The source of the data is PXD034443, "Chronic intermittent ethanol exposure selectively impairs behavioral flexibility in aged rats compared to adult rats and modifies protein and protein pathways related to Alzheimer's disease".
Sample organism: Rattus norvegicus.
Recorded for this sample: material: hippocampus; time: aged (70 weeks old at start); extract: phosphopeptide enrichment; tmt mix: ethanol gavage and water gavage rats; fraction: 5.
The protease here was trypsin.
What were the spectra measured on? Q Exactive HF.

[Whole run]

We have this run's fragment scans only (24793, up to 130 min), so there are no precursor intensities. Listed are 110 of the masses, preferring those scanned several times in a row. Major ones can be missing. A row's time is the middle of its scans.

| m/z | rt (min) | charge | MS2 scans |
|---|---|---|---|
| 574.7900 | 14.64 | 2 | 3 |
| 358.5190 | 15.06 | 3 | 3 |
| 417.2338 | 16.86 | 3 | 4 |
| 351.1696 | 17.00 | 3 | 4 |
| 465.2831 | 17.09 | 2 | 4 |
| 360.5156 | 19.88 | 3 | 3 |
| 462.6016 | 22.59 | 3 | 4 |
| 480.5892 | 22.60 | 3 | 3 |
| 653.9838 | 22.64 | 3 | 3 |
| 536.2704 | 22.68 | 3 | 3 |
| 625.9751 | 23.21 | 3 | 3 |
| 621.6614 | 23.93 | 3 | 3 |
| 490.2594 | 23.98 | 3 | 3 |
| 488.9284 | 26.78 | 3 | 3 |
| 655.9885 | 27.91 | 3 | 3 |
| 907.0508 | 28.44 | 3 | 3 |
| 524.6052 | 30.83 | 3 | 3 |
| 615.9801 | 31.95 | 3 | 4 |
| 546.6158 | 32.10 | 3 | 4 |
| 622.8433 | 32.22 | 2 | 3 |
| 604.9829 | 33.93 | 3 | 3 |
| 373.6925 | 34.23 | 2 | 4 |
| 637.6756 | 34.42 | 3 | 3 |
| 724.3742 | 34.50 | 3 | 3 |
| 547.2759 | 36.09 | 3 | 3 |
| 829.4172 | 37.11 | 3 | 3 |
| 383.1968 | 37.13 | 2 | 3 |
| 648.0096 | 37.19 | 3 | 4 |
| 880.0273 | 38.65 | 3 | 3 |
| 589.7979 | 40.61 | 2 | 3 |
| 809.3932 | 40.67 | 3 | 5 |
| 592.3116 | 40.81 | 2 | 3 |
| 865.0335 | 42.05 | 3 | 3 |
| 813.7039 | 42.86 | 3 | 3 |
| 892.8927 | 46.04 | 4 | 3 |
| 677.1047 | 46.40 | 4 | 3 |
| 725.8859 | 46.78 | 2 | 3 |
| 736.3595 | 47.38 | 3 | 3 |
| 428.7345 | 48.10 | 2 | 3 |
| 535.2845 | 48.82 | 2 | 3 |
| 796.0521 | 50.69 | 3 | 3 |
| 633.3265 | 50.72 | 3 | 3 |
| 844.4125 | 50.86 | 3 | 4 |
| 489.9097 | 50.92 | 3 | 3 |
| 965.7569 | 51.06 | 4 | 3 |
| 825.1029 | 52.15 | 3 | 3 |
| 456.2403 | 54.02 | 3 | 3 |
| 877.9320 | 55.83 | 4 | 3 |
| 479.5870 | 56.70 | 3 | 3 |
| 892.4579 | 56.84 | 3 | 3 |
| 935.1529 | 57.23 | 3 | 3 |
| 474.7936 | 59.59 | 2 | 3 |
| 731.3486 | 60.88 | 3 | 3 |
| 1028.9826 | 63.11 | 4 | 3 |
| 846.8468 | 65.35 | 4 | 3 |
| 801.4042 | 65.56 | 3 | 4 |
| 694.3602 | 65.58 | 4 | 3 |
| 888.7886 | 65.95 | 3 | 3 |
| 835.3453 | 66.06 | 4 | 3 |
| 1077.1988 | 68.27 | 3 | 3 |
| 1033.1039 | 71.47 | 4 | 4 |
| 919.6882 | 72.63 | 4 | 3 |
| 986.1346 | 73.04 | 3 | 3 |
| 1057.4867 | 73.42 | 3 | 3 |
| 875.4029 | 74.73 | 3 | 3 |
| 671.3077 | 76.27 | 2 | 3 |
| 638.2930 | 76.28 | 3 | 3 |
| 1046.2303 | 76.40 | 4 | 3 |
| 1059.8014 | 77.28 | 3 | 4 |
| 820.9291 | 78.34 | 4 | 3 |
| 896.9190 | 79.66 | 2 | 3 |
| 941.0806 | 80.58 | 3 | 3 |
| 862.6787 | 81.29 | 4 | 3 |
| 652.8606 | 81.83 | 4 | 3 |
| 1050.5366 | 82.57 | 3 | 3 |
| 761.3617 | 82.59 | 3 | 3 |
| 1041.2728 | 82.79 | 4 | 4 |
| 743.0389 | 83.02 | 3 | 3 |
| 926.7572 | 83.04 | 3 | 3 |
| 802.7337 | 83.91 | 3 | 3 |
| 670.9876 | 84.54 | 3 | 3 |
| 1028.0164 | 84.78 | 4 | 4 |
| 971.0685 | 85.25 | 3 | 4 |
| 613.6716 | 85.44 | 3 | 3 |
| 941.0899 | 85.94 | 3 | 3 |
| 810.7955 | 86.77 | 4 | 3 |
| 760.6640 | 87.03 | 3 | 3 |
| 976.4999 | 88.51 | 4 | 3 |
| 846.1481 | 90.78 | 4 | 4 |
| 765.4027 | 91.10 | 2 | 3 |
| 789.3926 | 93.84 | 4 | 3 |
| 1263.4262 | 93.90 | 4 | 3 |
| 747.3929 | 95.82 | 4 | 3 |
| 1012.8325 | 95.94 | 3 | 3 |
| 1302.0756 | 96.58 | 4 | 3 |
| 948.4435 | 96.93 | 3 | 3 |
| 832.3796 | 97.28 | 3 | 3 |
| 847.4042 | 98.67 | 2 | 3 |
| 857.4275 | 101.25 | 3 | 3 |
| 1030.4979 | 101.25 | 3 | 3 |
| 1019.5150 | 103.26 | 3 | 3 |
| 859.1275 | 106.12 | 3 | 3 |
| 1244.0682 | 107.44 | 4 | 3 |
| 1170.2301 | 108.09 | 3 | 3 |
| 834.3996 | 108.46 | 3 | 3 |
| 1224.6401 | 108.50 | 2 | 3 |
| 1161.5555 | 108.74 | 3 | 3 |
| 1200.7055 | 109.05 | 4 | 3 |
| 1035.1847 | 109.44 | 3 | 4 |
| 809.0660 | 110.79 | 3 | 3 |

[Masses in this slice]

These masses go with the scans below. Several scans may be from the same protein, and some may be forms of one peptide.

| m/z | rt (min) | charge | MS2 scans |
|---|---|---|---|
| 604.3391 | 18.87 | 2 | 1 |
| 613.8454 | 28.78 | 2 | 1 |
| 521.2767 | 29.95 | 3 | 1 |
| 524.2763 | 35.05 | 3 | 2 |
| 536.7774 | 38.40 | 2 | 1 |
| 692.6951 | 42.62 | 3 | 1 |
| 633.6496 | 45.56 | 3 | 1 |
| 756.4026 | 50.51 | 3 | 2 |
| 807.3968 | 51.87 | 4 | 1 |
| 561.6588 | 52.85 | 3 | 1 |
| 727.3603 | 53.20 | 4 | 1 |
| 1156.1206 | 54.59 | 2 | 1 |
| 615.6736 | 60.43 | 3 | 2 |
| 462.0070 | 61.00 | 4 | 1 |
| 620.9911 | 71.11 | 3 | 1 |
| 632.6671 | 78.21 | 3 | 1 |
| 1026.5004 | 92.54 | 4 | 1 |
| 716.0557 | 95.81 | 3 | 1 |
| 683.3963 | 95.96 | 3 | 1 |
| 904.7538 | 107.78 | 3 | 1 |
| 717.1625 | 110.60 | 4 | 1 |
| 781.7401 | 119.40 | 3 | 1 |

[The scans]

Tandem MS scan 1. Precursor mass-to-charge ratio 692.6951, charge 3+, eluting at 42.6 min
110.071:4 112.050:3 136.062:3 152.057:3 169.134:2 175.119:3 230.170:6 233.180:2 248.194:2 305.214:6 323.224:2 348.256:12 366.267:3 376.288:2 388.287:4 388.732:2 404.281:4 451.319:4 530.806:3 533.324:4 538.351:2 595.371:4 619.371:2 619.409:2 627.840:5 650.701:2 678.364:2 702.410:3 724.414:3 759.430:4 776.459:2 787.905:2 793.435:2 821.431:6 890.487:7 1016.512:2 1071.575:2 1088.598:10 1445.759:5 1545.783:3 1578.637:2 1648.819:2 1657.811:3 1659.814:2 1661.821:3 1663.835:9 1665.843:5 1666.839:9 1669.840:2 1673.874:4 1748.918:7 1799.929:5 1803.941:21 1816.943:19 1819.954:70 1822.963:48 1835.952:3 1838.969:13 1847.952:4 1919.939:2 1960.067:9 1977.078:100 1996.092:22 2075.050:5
What each peak is: 1088.598: b7, 890.487: y6-H3PO4, 305.214: cleaved tag, 1445.759: y11-H3PO4, 627.840: b9-H3PO4++, 451.319: y1, 595.371: y3, 404.281: b1, 533.324: b2, 759.430: b4-NH3, 724.414: y4, 388.732: b4++, 793.435: y5-H3PO4, 538.351: y2, 787.905: y12-H3PO4++, 776.459: b4, 1071.575: b7-NH3, 376.288: a1
Sequence: (tmtpro)-VESRPTNPS(ph)EGSK(tmtpro)
Probability: 90%
Other candidates: none in contention

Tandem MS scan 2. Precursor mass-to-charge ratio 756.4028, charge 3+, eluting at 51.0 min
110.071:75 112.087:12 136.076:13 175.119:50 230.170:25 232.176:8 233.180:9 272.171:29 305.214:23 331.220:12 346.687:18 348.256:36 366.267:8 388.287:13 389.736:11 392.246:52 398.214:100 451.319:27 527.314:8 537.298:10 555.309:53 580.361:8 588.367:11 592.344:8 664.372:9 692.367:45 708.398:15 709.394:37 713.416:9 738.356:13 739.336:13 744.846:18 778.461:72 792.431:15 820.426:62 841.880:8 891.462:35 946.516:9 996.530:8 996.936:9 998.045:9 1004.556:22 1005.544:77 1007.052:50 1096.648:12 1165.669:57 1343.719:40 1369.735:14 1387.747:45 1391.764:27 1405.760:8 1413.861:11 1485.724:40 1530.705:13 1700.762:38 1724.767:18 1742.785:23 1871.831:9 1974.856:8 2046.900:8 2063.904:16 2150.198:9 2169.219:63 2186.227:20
What each peak is: 778.461: y4, 1165.669: b5-H3PO4, 451.319: y1, 1391.764: b7-H3PO4, 305.214: cleaved tag, 1004.556: y6, 1096.648: b4, 389.736: y4++, 580.361: y2
Sequence: (tmtpro)-K(tmtpro)ETES(ph)PEPTEK(tmtpro)
Probability: 98%
Other candidates: none in contention

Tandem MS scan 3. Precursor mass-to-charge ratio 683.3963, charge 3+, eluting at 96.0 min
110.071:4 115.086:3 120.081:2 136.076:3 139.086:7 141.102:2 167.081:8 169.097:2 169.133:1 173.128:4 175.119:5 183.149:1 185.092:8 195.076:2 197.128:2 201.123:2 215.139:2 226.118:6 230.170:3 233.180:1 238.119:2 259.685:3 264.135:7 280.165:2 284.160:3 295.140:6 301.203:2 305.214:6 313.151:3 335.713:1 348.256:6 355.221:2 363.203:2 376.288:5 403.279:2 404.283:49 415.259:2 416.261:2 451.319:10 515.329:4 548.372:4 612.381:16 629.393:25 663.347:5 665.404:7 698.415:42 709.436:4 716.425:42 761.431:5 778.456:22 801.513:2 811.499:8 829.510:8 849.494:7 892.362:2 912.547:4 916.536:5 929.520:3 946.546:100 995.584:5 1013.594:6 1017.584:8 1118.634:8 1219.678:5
What each peak is: 946.546: y9, 404.283: b1, 698.415: b4-H2O, 716.425: b4, 629.393: b3, 778.456: y7, 612.381: y5, 1017.584: y10, 1118.634: y11, 167.081: internal S(-h2o)P, 829.510: b5, 811.499: b5-H2O, 139.086: internal S(-h2o)P-CO, 264.135: internal S(-h2o)PP, 849.494: y8, 226.118: internal PQ, 295.140: internal PQS-H2O, 305.214: cleaved tag, 1013.594: b7-H2O, 761.431: y7-NH3, 1219.678: y12, 175.119: y1, 376.288: a1, 912.547: b6-H2O, 709.436: y6, 173.128: internal SL-CO, 515.329: y4, 313.151: internal PQS, 929.520: y9-NH3, 416.261: y3, 355.221: y6++, 363.203: internal S(-h2o)PPV, 238.119: internal PAS(-h2o), 201.123: internal SL, 169.097: internal AP, 801.513: a5, 197.128: internal PV, 215.139: internal LT, 141.102: internal AP-CO, 169.133: internal PV-CO
Sequence: (tmtpro)-VPQSLTTAPAS(-h2o)PPVLQR
Probability: 90%
Other candidates: none in contention

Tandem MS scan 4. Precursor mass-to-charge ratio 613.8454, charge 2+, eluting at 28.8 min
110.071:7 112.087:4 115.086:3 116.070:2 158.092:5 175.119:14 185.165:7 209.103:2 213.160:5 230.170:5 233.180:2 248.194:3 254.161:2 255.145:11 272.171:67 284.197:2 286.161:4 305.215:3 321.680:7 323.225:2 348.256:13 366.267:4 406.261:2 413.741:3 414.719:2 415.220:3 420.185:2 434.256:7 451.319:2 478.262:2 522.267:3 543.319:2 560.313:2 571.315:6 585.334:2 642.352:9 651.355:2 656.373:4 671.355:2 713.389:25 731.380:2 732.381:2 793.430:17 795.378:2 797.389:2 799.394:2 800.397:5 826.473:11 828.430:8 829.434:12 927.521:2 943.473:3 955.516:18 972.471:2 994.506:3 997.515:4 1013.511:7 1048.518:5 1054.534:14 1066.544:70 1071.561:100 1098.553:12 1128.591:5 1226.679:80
What each peak is: 1226.679: precursor, 272.171: y2, 713.389: b4, 955.516: b6, 793.430: y7, 175.119: y1, 255.145: y2-NH3, 826.473: b5, 642.352: b3, 434.256: b1, 110.071: Imm-H, 571.315: b2, 158.092: y1-NH3, 112.087: Imm-R-NH3, 656.373: y6, 413.741: b5++, 305.215: cleaved tag, 254.161: y2-H2O, 543.319: a2, 585.334: y5, 927.521: a6, 406.261: a1, 478.262: b6++
Sequence: (tmtpro)-EHAALEPR
Probability: 99%
Other candidates: none in contention

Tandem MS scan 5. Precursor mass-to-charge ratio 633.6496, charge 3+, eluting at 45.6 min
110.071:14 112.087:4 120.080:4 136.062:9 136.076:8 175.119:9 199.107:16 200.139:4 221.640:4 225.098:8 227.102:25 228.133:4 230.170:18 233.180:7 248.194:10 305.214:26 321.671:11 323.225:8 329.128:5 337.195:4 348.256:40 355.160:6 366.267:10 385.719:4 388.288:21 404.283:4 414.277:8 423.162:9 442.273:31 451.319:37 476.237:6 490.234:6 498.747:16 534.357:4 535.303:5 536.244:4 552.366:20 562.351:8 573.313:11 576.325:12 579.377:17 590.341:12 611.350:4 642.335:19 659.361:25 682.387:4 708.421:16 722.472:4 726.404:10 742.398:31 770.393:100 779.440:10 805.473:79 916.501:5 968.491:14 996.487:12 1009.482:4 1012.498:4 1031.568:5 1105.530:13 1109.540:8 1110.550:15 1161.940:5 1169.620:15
What each peak is: 770.393: b4-H3PO4, 805.473: y4, 451.319: y1, 442.273: b1, 305.214: cleaved tag, 227.102: internal PE, 642.335: b3-H3PO4, 579.377: y2, 498.747: b6-H3PO4++, 199.107: internal PE-CO, 708.421: y3, 110.071: Imm-H, 996.487: b6-H3PO4, 321.671: b3-H3PO4++, 573.313: b2, 562.351: y2-NH3, 414.277: a1, 355.160: internal QPE, 916.501: y5-H2O, 1031.568: y6, 221.640: b1++
Sequence: (tmtpro)-HMS(ph)QPEPEQK(tmtpro)
Probability: 99%
Other candidates: none in contention

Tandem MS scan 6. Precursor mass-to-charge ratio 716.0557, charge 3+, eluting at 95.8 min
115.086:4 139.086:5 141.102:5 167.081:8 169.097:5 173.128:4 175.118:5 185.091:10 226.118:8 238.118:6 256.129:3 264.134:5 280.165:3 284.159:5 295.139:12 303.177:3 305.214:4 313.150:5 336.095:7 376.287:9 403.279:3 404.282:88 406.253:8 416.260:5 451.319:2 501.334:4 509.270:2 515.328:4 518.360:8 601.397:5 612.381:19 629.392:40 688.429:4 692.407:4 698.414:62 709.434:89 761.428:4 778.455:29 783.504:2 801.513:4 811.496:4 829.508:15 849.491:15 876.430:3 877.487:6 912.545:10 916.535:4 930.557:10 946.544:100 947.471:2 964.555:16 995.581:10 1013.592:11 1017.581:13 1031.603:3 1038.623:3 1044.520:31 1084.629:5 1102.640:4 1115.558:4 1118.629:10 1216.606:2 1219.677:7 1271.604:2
Compared with scan 3, the neutral mass is about 97.98 Da heavier. Recurring here: that scan's b1, b3, b5, y1, y3, y4, y5 and y6. Moved by the same mass: that scan's y7 to 876.430, y8 to 947.471, y9 to 1044.520, y10 to 1115.558, y11 to 1216.606.
What each peak is: 946.544: y9-H3PO4, 709.434: y6, 404.282: b1, 698.414: b4-H2O, 629.392: b3, 1044.520: y9, 778.455: y7-H3PO4, 612.381: y5, 849.491: y8-H3PO4, 829.508: b5, 1017.581: y10-H3PO4, 295.139: internal PQS-H2O, 1013.592: b7-H2O, 1118.629: y11-H3PO4, 930.557: b6, 912.545: b6-H2O, 376.287: a1, 226.118: internal PQ, 336.095: internal PAS(ph), 1219.677: y12-H3PO4, 416.260: y3, 313.150: internal PQS, 601.397: a3, 141.102: internal AP-CO, 175.118: y1, 1084.629: b8-H2O, 169.097: internal AP, 692.407: y6-NH3, 801.513: a5, 305.214: cleaved tag, 515.328: y4, 1102.640: b8, 501.334: b2, 1115.558: y10, 811.496: b5-H2O, 876.430: y7, 303.177: y2, 1031.603: b7, 947.471: y8, 1216.606: y11
Sequence: (tmtpro)-VPQSLTTAPAS(ph)PPVLQR
Probability: 99%
Other candidates: none in contention

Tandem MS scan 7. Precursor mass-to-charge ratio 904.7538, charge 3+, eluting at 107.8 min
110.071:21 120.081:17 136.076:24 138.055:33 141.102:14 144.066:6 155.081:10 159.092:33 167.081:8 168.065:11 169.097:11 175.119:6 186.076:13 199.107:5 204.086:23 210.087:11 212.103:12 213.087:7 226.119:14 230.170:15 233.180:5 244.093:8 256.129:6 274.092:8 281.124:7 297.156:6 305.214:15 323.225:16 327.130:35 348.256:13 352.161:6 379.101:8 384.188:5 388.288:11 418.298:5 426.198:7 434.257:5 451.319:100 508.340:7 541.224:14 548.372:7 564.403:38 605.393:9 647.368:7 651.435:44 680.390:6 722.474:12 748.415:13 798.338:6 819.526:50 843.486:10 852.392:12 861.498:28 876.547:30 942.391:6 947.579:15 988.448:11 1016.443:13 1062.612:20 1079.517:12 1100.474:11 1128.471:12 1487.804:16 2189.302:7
What each peak is: none
Sequence: unidentified

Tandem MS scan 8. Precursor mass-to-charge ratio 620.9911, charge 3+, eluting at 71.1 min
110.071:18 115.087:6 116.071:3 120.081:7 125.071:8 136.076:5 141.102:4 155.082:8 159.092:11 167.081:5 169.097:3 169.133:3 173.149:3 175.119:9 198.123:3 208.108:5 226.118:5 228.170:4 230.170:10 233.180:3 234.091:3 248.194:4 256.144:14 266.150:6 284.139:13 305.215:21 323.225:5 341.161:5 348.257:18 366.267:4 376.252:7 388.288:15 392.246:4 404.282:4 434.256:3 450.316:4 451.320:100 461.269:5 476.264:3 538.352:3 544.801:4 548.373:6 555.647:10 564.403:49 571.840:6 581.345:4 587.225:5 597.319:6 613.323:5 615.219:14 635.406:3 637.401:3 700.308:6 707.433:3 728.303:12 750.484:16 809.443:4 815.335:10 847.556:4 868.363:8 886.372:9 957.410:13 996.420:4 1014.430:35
What each peak is: 451.320: y1, 564.403: y2, 1014.430: b10, 305.215: cleaved tag, 110.071: Imm-H, 750.484: y3, 256.144: internal PW-CO, 615.219: b5, 957.410: b9, 284.139: internal PW, 728.303: b6, 159.092: Imm-W, 815.335: b7, 886.372: b8, 868.363: b8-H2O, 155.082: internal GP, 700.308: a6, 587.225: a5, 226.118: internal AGP, 341.161: internal GPW, 996.420: b10-H2O, 234.091: a2
Sequence: C(cam)TTDHISAAGPWLK(tmtpro)
Probability: 99%
Other candidates: none in contention

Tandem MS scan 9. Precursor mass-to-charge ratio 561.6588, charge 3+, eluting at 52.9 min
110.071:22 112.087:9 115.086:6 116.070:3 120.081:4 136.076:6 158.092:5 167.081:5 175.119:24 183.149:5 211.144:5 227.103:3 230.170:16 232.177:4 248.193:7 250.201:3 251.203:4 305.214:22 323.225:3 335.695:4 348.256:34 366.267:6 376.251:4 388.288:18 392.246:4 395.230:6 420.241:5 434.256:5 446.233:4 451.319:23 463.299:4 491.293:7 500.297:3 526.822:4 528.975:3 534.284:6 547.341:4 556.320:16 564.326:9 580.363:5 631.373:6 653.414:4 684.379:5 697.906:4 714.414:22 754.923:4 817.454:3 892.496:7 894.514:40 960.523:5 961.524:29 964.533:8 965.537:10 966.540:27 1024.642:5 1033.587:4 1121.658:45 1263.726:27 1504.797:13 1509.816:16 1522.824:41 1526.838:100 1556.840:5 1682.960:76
What each peak is: 1682.960: precursor, 894.514: y8, 1263.726: y11, 175.119: y1, 305.214: cleaved tag, 556.320: y5, 564.326: b7++, 112.087: Imm-R-NH3, 491.293: b6-H2O++, 534.284: b2, 395.230: b4++, 420.241: b1, 158.092: y1-NH3, 684.379: y6, 754.923: b11++, 392.246: a1, 697.906: b10++, 1033.587: y9-NH3, 500.297: b6++
Sequence: (tmtpro)-DNVRPLQPLGNR
Probability: 99%
Other candidates: none in contention

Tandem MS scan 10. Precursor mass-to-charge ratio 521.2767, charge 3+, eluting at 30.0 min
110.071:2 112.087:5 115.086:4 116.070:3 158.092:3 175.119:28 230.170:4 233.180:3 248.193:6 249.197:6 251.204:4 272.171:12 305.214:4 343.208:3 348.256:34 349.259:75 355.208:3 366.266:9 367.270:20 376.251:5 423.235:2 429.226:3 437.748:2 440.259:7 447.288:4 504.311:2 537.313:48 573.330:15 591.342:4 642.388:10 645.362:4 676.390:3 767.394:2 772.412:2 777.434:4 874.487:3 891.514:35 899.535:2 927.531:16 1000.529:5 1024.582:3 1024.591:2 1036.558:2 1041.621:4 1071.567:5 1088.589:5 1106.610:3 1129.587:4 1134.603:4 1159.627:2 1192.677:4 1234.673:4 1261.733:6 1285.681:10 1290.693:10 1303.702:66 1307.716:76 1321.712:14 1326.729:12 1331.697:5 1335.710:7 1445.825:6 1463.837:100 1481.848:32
What each peak is: 537.313: y5, 891.514: y8, 348.256: a1, 175.119: y1, 927.531: b7-H3PO4, 573.330: b4-H3PO4, 440.259: y4, 376.251: b1, 112.087: Imm-R-NH3, 1088.589: y11-H3PO4, 777.434: y7-NH3, 305.214: cleaved tag, 447.288: b2, 645.362: b11-H3PO4++, 355.208: internal PTR, 676.390: y6-NH3, 158.092: y1-NH3, 1024.582: b8-H3PO4, 874.487: y8-NH3, 343.208: y3, 437.748: y8-NH3++, 423.235: y4-NH3, 504.311: b3
Sequence: (tmtpro)-AAGS(ph)PTRPPPAR
Probability: 98%
Other candidates: none in contention

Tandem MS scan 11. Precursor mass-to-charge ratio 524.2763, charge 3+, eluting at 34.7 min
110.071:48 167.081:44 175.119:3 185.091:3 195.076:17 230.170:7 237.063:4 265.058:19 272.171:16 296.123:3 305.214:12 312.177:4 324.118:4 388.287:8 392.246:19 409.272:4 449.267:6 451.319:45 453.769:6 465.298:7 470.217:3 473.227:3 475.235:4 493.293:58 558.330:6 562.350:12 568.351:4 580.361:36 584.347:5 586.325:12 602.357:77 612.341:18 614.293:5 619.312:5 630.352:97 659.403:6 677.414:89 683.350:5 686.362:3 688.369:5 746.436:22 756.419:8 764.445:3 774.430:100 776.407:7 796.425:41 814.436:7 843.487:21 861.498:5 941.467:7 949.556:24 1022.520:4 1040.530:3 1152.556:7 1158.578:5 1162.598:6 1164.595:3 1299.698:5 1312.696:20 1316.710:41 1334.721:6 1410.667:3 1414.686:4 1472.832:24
What each peak is: 630.352: b3, 677.414: y3, 602.357: a3, 493.293: b2, 110.071: Imm-H, 451.319: y1, 796.425: b5-H3PO4, 580.361: y2, 746.436: y4-H3PO4, 843.487: y5-H3PO4, 265.058: internal PS(ph), 392.246: b1, 612.341: b3-H2O, 562.350: y2-H2O, 305.214: cleaved tag, 465.298: a2, 941.467: y5, 659.403: y3-H2O, 237.063: internal PS(ph)-CO, 1022.520: b7-H3PO4
Sequence: (tmtpro)-STHPS(ph)PEK(tmtpro)
Probability: 99%
Other candidates: none in contention

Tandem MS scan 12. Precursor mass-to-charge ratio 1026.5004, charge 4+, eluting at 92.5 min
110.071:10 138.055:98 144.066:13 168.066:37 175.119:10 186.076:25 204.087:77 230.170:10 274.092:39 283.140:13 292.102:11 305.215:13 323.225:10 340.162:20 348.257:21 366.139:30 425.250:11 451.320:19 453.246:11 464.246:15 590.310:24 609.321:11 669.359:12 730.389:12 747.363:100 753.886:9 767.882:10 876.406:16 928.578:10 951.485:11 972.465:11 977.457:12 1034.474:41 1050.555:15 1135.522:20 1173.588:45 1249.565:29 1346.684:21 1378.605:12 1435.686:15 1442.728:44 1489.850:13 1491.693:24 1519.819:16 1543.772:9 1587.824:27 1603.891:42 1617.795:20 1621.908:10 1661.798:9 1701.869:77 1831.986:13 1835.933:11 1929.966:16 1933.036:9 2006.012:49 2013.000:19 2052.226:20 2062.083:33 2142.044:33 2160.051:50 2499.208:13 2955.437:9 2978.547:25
What each peak is: 747.363: y7, 1701.869: b9, 2160.051: b13, 1603.891: b9-H3PO4, 1034.474: y10, 2142.044: b13-H2O, 2062.083: b13-H3PO4, 1249.565: y12, 1587.824: b8, 590.310: b3-H3PO4, 1491.693: y14, 1346.684: b6, 340.162: internal QNP, 1135.522: y11, 2013.000: b12-H2O, 1929.966: b11, 876.406: y8, 464.246: y4, 283.140: internal PGQ, 1831.986: b11-H3PO4, 1489.850: b8-H3PO4, 305.215: cleaved tag, 2499.208: b17, 1378.605: y13, 730.389: b7++, 977.457: y9, 972.465: y19++, 609.321: b5++, 453.246: internal LQNP, 175.119: y1, 1933.036: b12-H3PO4, 1661.798: y16
Sequence: (tmtpro)-SES(ph)PK(tmtpro)ELQNPMTEPGQGILENTGTEPGETSTR
Probability: 85%
Other candidates: (tmtpro)-S(ph)ESPK(tmtpro)ELQNPMTEPGQGILENTGTEPGETSTR (15%)
These differ only in where the modification sits.

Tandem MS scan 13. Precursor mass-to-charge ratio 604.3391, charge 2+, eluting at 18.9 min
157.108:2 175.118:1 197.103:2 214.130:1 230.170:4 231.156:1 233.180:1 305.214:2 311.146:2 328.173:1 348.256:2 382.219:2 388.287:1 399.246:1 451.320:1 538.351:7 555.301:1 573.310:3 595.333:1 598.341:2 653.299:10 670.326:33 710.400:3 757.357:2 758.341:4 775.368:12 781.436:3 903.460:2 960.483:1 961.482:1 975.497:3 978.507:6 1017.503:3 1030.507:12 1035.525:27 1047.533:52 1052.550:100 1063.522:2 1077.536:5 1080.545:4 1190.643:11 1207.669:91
What each peak is: 1207.669: precursor, 670.326: b7, 653.299: b7-NH3, 538.351: y2, 710.400: y4, 781.436: y5, 305.214: cleaved tag, 757.357: b8, 382.219: y5-H2O++, 197.103: b2-NH3, 311.146: b3-NH3, 214.130: b2, 328.173: b3, 451.320: y1, 595.333: precursor-H2O++, 555.301: b6
Sequence: RGNVAGDSK(tmtpro)
Probability: 99%
Other candidates: none in contention

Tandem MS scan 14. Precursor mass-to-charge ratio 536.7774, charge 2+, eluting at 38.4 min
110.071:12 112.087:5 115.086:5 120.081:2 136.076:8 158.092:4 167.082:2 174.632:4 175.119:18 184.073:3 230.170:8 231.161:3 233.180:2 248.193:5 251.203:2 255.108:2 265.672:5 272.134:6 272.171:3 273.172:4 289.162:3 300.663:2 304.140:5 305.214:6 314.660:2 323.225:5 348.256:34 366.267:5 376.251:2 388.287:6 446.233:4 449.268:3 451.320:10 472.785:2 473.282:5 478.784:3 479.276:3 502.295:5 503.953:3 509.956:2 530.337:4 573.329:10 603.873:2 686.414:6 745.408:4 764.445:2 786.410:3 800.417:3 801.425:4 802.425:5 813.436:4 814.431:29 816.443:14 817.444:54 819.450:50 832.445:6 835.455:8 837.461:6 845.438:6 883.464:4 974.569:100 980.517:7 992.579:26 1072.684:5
What each peak is: 348.256: a1, 175.119: y1, 573.329: b4-H3PO4, 305.214: cleaved tag, 272.134: y2-NH3, 686.414: b5-H3PO4, 473.282: y4, 502.295: b3-H3PO4, 112.087: Imm-R-NH3, 158.092: y1-NH3, 289.162: y2, 376.251: b1
Sequence: (tmtpro)-AGS(ph)ALNR
Probability: 85%
Other candidates: none in contention

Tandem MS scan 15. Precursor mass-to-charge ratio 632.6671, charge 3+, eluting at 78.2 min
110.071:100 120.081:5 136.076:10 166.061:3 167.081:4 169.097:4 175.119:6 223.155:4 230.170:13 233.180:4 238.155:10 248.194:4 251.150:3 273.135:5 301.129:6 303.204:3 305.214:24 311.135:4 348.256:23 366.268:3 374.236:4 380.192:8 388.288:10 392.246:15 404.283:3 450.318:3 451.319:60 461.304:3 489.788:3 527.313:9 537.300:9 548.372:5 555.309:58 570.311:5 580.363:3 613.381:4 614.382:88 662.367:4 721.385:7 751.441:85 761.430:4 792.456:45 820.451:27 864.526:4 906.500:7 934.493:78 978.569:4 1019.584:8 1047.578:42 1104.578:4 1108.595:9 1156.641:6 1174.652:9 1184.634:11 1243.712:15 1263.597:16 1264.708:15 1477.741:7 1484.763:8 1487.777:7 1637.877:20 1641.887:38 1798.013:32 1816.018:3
What each peak is: 110.071: Imm-H, 614.382: y2, 751.441: y3, 934.493: b6-H3PO4, 451.319: y1, 555.309: b2, 1047.578: b7-H3PO4, 820.451: b5-H3PO4, 305.214: cleaved tag, 1243.712: y8-H3PO4, 392.246: b1, 1184.634: b8-H3PO4, 136.076: Imm-Y, 537.300: b2-H2O, 527.313: a2, 721.385: b4-H3PO4, 301.129: internal HY, 273.135: internal HY-CO, 978.569: y5, 223.155: internal IH-CO, 864.526: y4, 251.150: internal IH, 489.788: y5++
Sequence: (tmtpro)-SYPS(ph)VNIHYK(tmtpro)
Probability: 99%
Other candidates: none in contention

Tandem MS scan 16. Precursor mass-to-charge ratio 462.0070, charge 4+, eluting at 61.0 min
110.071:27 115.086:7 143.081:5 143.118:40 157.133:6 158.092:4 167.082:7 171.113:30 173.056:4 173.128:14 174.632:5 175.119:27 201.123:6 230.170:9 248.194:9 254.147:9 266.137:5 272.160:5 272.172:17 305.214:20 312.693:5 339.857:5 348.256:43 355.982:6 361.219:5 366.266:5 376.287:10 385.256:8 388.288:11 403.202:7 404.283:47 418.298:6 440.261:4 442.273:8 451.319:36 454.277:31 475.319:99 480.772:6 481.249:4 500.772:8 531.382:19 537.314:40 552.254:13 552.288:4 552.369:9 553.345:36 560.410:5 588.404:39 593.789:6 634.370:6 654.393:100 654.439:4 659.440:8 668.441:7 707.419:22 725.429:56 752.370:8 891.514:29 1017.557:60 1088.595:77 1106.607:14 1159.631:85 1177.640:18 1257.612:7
Relative to scan 10, the neutral mass is about 283.19 Da heavier. Shared peaks include scan 10's y1, y4, y5 and y8. Shifted by that mass: that scan's b1 to 659.440 (b4 here).
What each peak is: 654.393: b11-H3PO4++, 475.319: b2, 1159.631: y12-H3PO4, 1088.595: y11-H3PO4, 1017.557: y10-H3PO4, 404.283: b1, 537.314: y5, 588.404: b3, 891.514: y8, 175.119: y1, 305.214: cleaved tag, 376.287: a1, 659.440: b4, 1257.612: y12, 115.086: internal AA-CO, 480.772: y9-H3PO4++, 593.789: y11++, 560.410: a3, 143.081: internal AA, 158.092: y1-NH3, 481.249: y14+++, 440.261: y4
Sequence: (tmtpro)-VALAAGS(ph)PTRPPPAR
Probability: 98%
Other candidates: none in contention

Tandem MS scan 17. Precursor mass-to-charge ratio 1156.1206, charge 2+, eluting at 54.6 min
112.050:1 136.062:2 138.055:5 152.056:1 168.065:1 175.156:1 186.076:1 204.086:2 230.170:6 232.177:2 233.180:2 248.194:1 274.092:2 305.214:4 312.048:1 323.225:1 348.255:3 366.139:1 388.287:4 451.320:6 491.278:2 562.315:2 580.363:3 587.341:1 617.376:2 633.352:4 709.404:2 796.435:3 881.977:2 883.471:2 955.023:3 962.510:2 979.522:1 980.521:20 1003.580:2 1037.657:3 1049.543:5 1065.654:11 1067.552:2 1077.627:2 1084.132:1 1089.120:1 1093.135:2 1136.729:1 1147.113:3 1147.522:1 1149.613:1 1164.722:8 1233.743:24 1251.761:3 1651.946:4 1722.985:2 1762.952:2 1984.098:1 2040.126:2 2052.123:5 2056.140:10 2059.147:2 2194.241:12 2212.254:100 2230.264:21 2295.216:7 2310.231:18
What each peak is: 1233.743: b7-H3PO4, 980.521: y6, 1065.654: b5, 1164.722: b6, 451.320: y1, 1049.543: y7-H3PO4, 1651.946: y10-H3PO4, 305.214: cleaved tag, 633.352: b4, 580.363: y2, 796.435: y4, 1037.657: a5, 1147.113: precursor-H2O++, 562.315: b3, 1722.985: y11-H3PO4, 491.278: b2, 883.471: y5, 1762.952: b12-H3PO4, 962.510: y6-H2O, 617.376: b7-H3PO4++, 709.404: y3, 881.977: b12-H3PO4++, 1136.729: a6, 1147.522: y7
Sequence: (tmtpro)-GEAAK(tmtpro)VS(ph)PSSEEK(tmtpro)
Probability: 99%
Other candidates: none in contention

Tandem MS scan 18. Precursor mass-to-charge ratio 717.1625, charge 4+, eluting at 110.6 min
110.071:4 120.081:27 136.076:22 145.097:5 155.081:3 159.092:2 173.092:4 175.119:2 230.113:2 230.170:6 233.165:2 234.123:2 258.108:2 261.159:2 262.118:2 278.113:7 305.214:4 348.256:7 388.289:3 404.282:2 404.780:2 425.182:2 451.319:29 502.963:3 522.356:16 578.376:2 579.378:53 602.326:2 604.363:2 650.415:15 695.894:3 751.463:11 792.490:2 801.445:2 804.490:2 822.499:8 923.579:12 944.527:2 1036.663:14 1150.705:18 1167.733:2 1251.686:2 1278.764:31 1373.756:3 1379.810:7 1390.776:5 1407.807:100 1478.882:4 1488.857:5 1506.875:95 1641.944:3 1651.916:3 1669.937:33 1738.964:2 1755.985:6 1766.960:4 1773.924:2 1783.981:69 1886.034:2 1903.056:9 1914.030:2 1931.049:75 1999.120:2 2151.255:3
What each peak is: 1407.807: b7, 1506.875: b8, 1931.049: b11, 1783.981: b10, 579.378: y3, 1669.937: b9, 1278.764: b6, 451.319: y1, 120.081: Imm-F, 136.076: Imm-Y, 1150.705: b5, 522.356: y2, 650.415: y4, 1036.663: b4, 923.579: b3, 751.463: y5, 1903.056: a11, 822.499: y6, 278.113: internal YN, 348.256: a1, 1379.810: a7, 1755.985: a10, 1390.776: b7-NH3, 145.097: internal AT-CO, 1488.857: b8-H2O, 1478.882: a8, 173.092: internal AT, 1766.960: b10-NH3, 305.214: cleaved tag, 1651.916: b9-H2O, 1641.944: a9, 695.894: b7-NH3++, 155.081: internal AT-H2O, 404.780: b2++, 262.118: internal NF, 804.490: y6-H2O, 425.182: internal YNF, 233.165: internal FL-CO, 1914.030: b11-NH3, 234.123: internal NF-CO, 230.113: internal TAG, 258.108: internal QE, 261.159: internal FL
Sequence: (tmtpro)-AK(tmtpro)DINQEVYNFLATAGAK(tmtpro)
Probability: 99%
Other candidates: none in contention

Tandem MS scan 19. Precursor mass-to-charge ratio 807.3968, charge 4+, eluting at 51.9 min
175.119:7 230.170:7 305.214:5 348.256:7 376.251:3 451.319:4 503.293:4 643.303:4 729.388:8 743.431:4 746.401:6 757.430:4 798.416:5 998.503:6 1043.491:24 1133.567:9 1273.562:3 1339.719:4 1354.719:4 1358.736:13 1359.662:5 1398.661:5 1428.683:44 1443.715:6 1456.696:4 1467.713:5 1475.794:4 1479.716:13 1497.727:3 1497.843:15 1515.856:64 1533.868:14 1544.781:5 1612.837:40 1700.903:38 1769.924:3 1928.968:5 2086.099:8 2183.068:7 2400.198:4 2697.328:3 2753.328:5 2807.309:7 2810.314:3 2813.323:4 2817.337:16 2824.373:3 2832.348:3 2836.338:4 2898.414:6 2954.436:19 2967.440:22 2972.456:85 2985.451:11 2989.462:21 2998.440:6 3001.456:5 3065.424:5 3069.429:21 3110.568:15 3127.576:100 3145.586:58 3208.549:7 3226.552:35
What each peak is: 1428.683: b11-H3PO4, 1700.903: y13, 3226.552: precursor, 1043.491: y10, 1133.567: b8, 729.388: y7, 2086.099: b14-H3PO4, 175.119: y1, 348.256: a1, 746.401: b5, 305.214: cleaved tag, 1359.662: b10, 2753.328: y23-H3PO4, 503.293: y5, 1475.794: y11, 2400.198: b17-H3PO4, 1769.924: y14-H3PO4, 2697.328: b20-H3PO4, 376.251: b1
Sequence: (tmtpro)-ASGPEAC(cam)RPES(ph)PQK(tmtpro)PGC(cam)PEAVGTR
Probability: 90%
Other candidates: none in contention

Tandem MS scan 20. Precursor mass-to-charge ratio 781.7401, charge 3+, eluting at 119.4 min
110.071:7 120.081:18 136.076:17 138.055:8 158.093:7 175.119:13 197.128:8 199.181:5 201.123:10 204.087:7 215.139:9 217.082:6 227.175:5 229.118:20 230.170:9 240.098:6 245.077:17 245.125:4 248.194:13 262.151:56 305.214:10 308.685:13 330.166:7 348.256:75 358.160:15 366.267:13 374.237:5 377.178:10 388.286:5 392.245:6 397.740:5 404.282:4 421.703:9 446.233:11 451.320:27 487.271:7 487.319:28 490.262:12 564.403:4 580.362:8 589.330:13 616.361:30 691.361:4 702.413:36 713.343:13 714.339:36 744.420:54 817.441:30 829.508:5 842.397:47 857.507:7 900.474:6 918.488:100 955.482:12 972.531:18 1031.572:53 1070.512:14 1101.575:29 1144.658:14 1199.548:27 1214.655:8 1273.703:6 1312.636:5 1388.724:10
What each peak is: 918.488: y8, 262.151: y2, 744.420: b4-H3PO4, 1031.572: y9, 842.397: b4, 714.339: b3, 702.413: y6, 817.441: y7, 616.361: b3-H3PO4, 1101.575: b7-H3PO4, 487.319: b2-H3PO4, 1199.548: b7, 229.118: internal LD, 972.531: b6-H3PO4, 245.077: internal DE, 358.160: internal LDE, 1070.512: b6, 1144.658: y10, 589.330: y5, 175.119: y1, 490.262: y4, 955.482: b5, 1388.724: y12, 377.178: y3, 305.214: cleaved tag, 201.123: internal LD-CO, 215.139: internal IT, 197.128: internal IT-H2O, 1214.655: b8-H3PO4, 158.093: y1-NH3, 330.166: internal ITD, 857.507: b5-H3PO4, 217.082: internal TD, 900.474: y8-H2O, 1273.703: y11, 1312.636: b8, 227.175: internal LI, 199.181: internal LI-CO, 245.125: y2-NH3
Sequence: (tmtpro)-S(ph)LEQLDELITDLVIDSR
Probability: 99%
Other candidates: none in contention

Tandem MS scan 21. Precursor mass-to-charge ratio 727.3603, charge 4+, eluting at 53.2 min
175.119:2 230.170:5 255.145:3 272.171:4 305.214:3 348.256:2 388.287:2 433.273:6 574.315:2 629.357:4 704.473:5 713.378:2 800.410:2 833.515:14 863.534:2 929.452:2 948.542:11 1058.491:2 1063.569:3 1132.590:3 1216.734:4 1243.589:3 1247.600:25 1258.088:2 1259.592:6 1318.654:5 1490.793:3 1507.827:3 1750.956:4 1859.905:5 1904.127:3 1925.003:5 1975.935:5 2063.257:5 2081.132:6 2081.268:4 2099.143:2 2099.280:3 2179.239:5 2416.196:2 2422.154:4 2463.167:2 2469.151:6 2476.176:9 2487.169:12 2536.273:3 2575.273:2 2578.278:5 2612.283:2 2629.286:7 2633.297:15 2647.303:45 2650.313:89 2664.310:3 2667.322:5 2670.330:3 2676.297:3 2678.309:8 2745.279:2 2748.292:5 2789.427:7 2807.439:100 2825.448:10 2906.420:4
What each peak is: 833.515: y4, 948.542: y5, 1975.935: b13-H3PO4, 1318.654: y9-H3PO4, 704.473: y3, 272.171: y2, 2906.420: precursor, 1750.956: y10-H3PO4, 305.214: cleaved tag, 1063.569: y6, 1132.590: y7-H3PO4, 1490.793: b8, 255.145: y2-NH3, 1058.491: b7, 1258.088: y16++, 800.410: b5, 175.119: y1, 929.452: b6, 713.378: b4
Sequence: (tmtpro)-SSSFSEEK(tmtpro)GES(ph)DDEK(tmtpro)PR
Probability: 90%
Other candidates: none in contention

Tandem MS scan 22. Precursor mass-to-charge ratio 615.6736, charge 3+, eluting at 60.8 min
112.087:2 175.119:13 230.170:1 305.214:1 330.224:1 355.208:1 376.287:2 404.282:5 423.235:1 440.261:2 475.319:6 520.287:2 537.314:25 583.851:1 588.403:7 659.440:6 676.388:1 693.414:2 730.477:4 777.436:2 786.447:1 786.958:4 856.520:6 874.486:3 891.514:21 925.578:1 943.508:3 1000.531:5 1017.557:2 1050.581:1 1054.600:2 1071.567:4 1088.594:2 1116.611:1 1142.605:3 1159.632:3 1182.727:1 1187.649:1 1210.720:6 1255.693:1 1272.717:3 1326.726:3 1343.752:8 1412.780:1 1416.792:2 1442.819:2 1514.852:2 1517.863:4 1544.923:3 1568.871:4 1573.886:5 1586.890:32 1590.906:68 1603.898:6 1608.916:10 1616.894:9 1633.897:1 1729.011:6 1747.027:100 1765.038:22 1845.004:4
The same neutral mass as scan 16, at another charge and at about the same time. The peaks in common include scan 16's b1, b2, b3, b4, y1, y4, y5 and y8.
What each peak is: 537.314: y5, 891.514: y8, 175.119: y1, 1343.752: y14-H3PO4, 588.403: b3, 659.440: b4, 1210.720: b10-H3PO4, 475.319: b2, 856.520: b7-H3PO4, 404.282: b1, 1845.004: precursor, 730.477: b5, 786.958: b14-H3PO4++, 1159.632: y12-H3PO4, 1272.717: y13-H3PO4, 874.486: y8-NH3, 440.261: y4, 520.287: y5-NH3, 1088.594: y11-H3PO4, 112.087: Imm-R-NH3, 777.436: y7-NH3, 376.287: a1, 1017.557: y10-H3PO4, 693.414: y6, 305.214: cleaved tag, 355.208: internal PTR, 676.388: y6-NH3, 423.235: y4-NH3
Sequence: (tmtpro)-VALAAGS(ph)PTRPPPAR
Probability: 99%
Other candidates: none in contention

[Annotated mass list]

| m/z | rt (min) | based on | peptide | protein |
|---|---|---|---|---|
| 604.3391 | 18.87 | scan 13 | RGNVAGDSK(tmtpro) | Eef1a1 |
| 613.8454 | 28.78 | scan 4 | (tmtpro)-EHAALEPR | Aco2 |
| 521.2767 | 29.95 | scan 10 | (tmtpro)-AAGS(ph)PTRPPPAR | Ajm1 |
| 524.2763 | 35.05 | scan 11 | (tmtpro)-STHPS(ph)PEK(tmtpro) | Mapk8ip3 |
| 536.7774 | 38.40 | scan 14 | (tmtpro)-AGS(ph)ALNR | Aco2 |
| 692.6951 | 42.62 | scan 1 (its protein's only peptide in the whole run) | (tmtpro)-VESRPTNPS(ph)EGSK(tmtpro) | Trappc9 (rests on one peptide) |
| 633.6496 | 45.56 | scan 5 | (tmtpro)-HMS(ph)QPEPEQK(tmtpro) | Acin1 |
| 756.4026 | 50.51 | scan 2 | (tmtpro)-K(tmtpro)ETES(ph)PEPTEK(tmtpro) | Sde2 |
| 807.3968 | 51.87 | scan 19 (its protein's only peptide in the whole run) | (tmtpro)-ASGPEAC(cam)RPES(ph)PQK(tmtpro)PGC(cam)PEAVGTR | Ccdc88c (rests on one peptide) |
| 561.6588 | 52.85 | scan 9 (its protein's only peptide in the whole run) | (tmtpro)-DNVRPLQPLGNR | Ca4 (rests on one peptide) |
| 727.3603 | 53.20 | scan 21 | (tmtpro)-SSSFSEEK(tmtpro)GES(ph)DDEK(tmtpro)PR | Acin1 |
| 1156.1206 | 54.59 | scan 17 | (tmtpro)-GEAAK(tmtpro)VS(ph)PSSEEK(tmtpro) | Dnajb2 |
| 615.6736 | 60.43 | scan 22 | (tmtpro)-VALAAGS(ph)PTRPPPAR | Ajm1 |
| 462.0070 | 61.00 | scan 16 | (tmtpro)-VALAAGS(ph)PTRPPPAR | Ajm1 |
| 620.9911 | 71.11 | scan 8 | C(cam)TTDHISAAGPWLK(tmtpro) | Aco2 |
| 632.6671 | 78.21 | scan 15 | (tmtpro)-SYPS(ph)VNIHYK(tmtpro) | Mapk8ip3 |
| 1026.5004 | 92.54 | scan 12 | (tmtpro)-SES(ph)PK(tmtpro)ELQNPMTEPGQGILENTGTEPGETSTR (site uncertain) | Sde2 |
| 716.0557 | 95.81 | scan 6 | (tmtpro)-VPQSLTTAPAS(ph)PPVLQR | Ajm1 |
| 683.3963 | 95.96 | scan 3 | (tmtpro)-VPQSLTTAPAS(-h2o)PPVLQR | Ajm1 |
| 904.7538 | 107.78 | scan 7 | no label | - |
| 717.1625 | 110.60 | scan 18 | (tmtpro)-AK(tmtpro)DINQEVYNFLATAGAK(tmtpro) | Aco2 |
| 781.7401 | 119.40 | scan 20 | (tmtpro)-S(ph)LEQLDELITDLVIDSR | Ajm1 |

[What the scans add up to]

- Scans 2 and 12: 2 peptides of UBL fusion protein SDE2 (Sde2, Q5BJN8). These scans cover residues 277-308 and 328-338 of its 448 residues.
- Scans 3, 6, 10, 16, 20 and 22: 4 peptides of Apical junction component 1 homolog (Ajm1, D3ZTF0). These scans cover residues 99-115, 576-592 and 848-862 of its 974 residues.
- Scans 4, 8, 14 and 18: 4 peptides of Aconitate hydratase, mitochondrial (Aco2, Q9ER34). These scans cover residues 143-160, 592-605, 672-679 and 768-774 of its 780 residues.
- Scans 5 and 21: 2 peptides of Apoptotic chromatin condensation inducer in the nucleus (Acin1, E9PST5). These scans cover residues 206-222 and 709-718 of its 1339 residues.
- Scans 11 and 15: 2 peptides of C-Jun-amino-terminal kinase-interacting protein 3 (Mapk8ip3, E9PSK7). These scans cover residues 578-587 and 736-743 of its 1322 residues.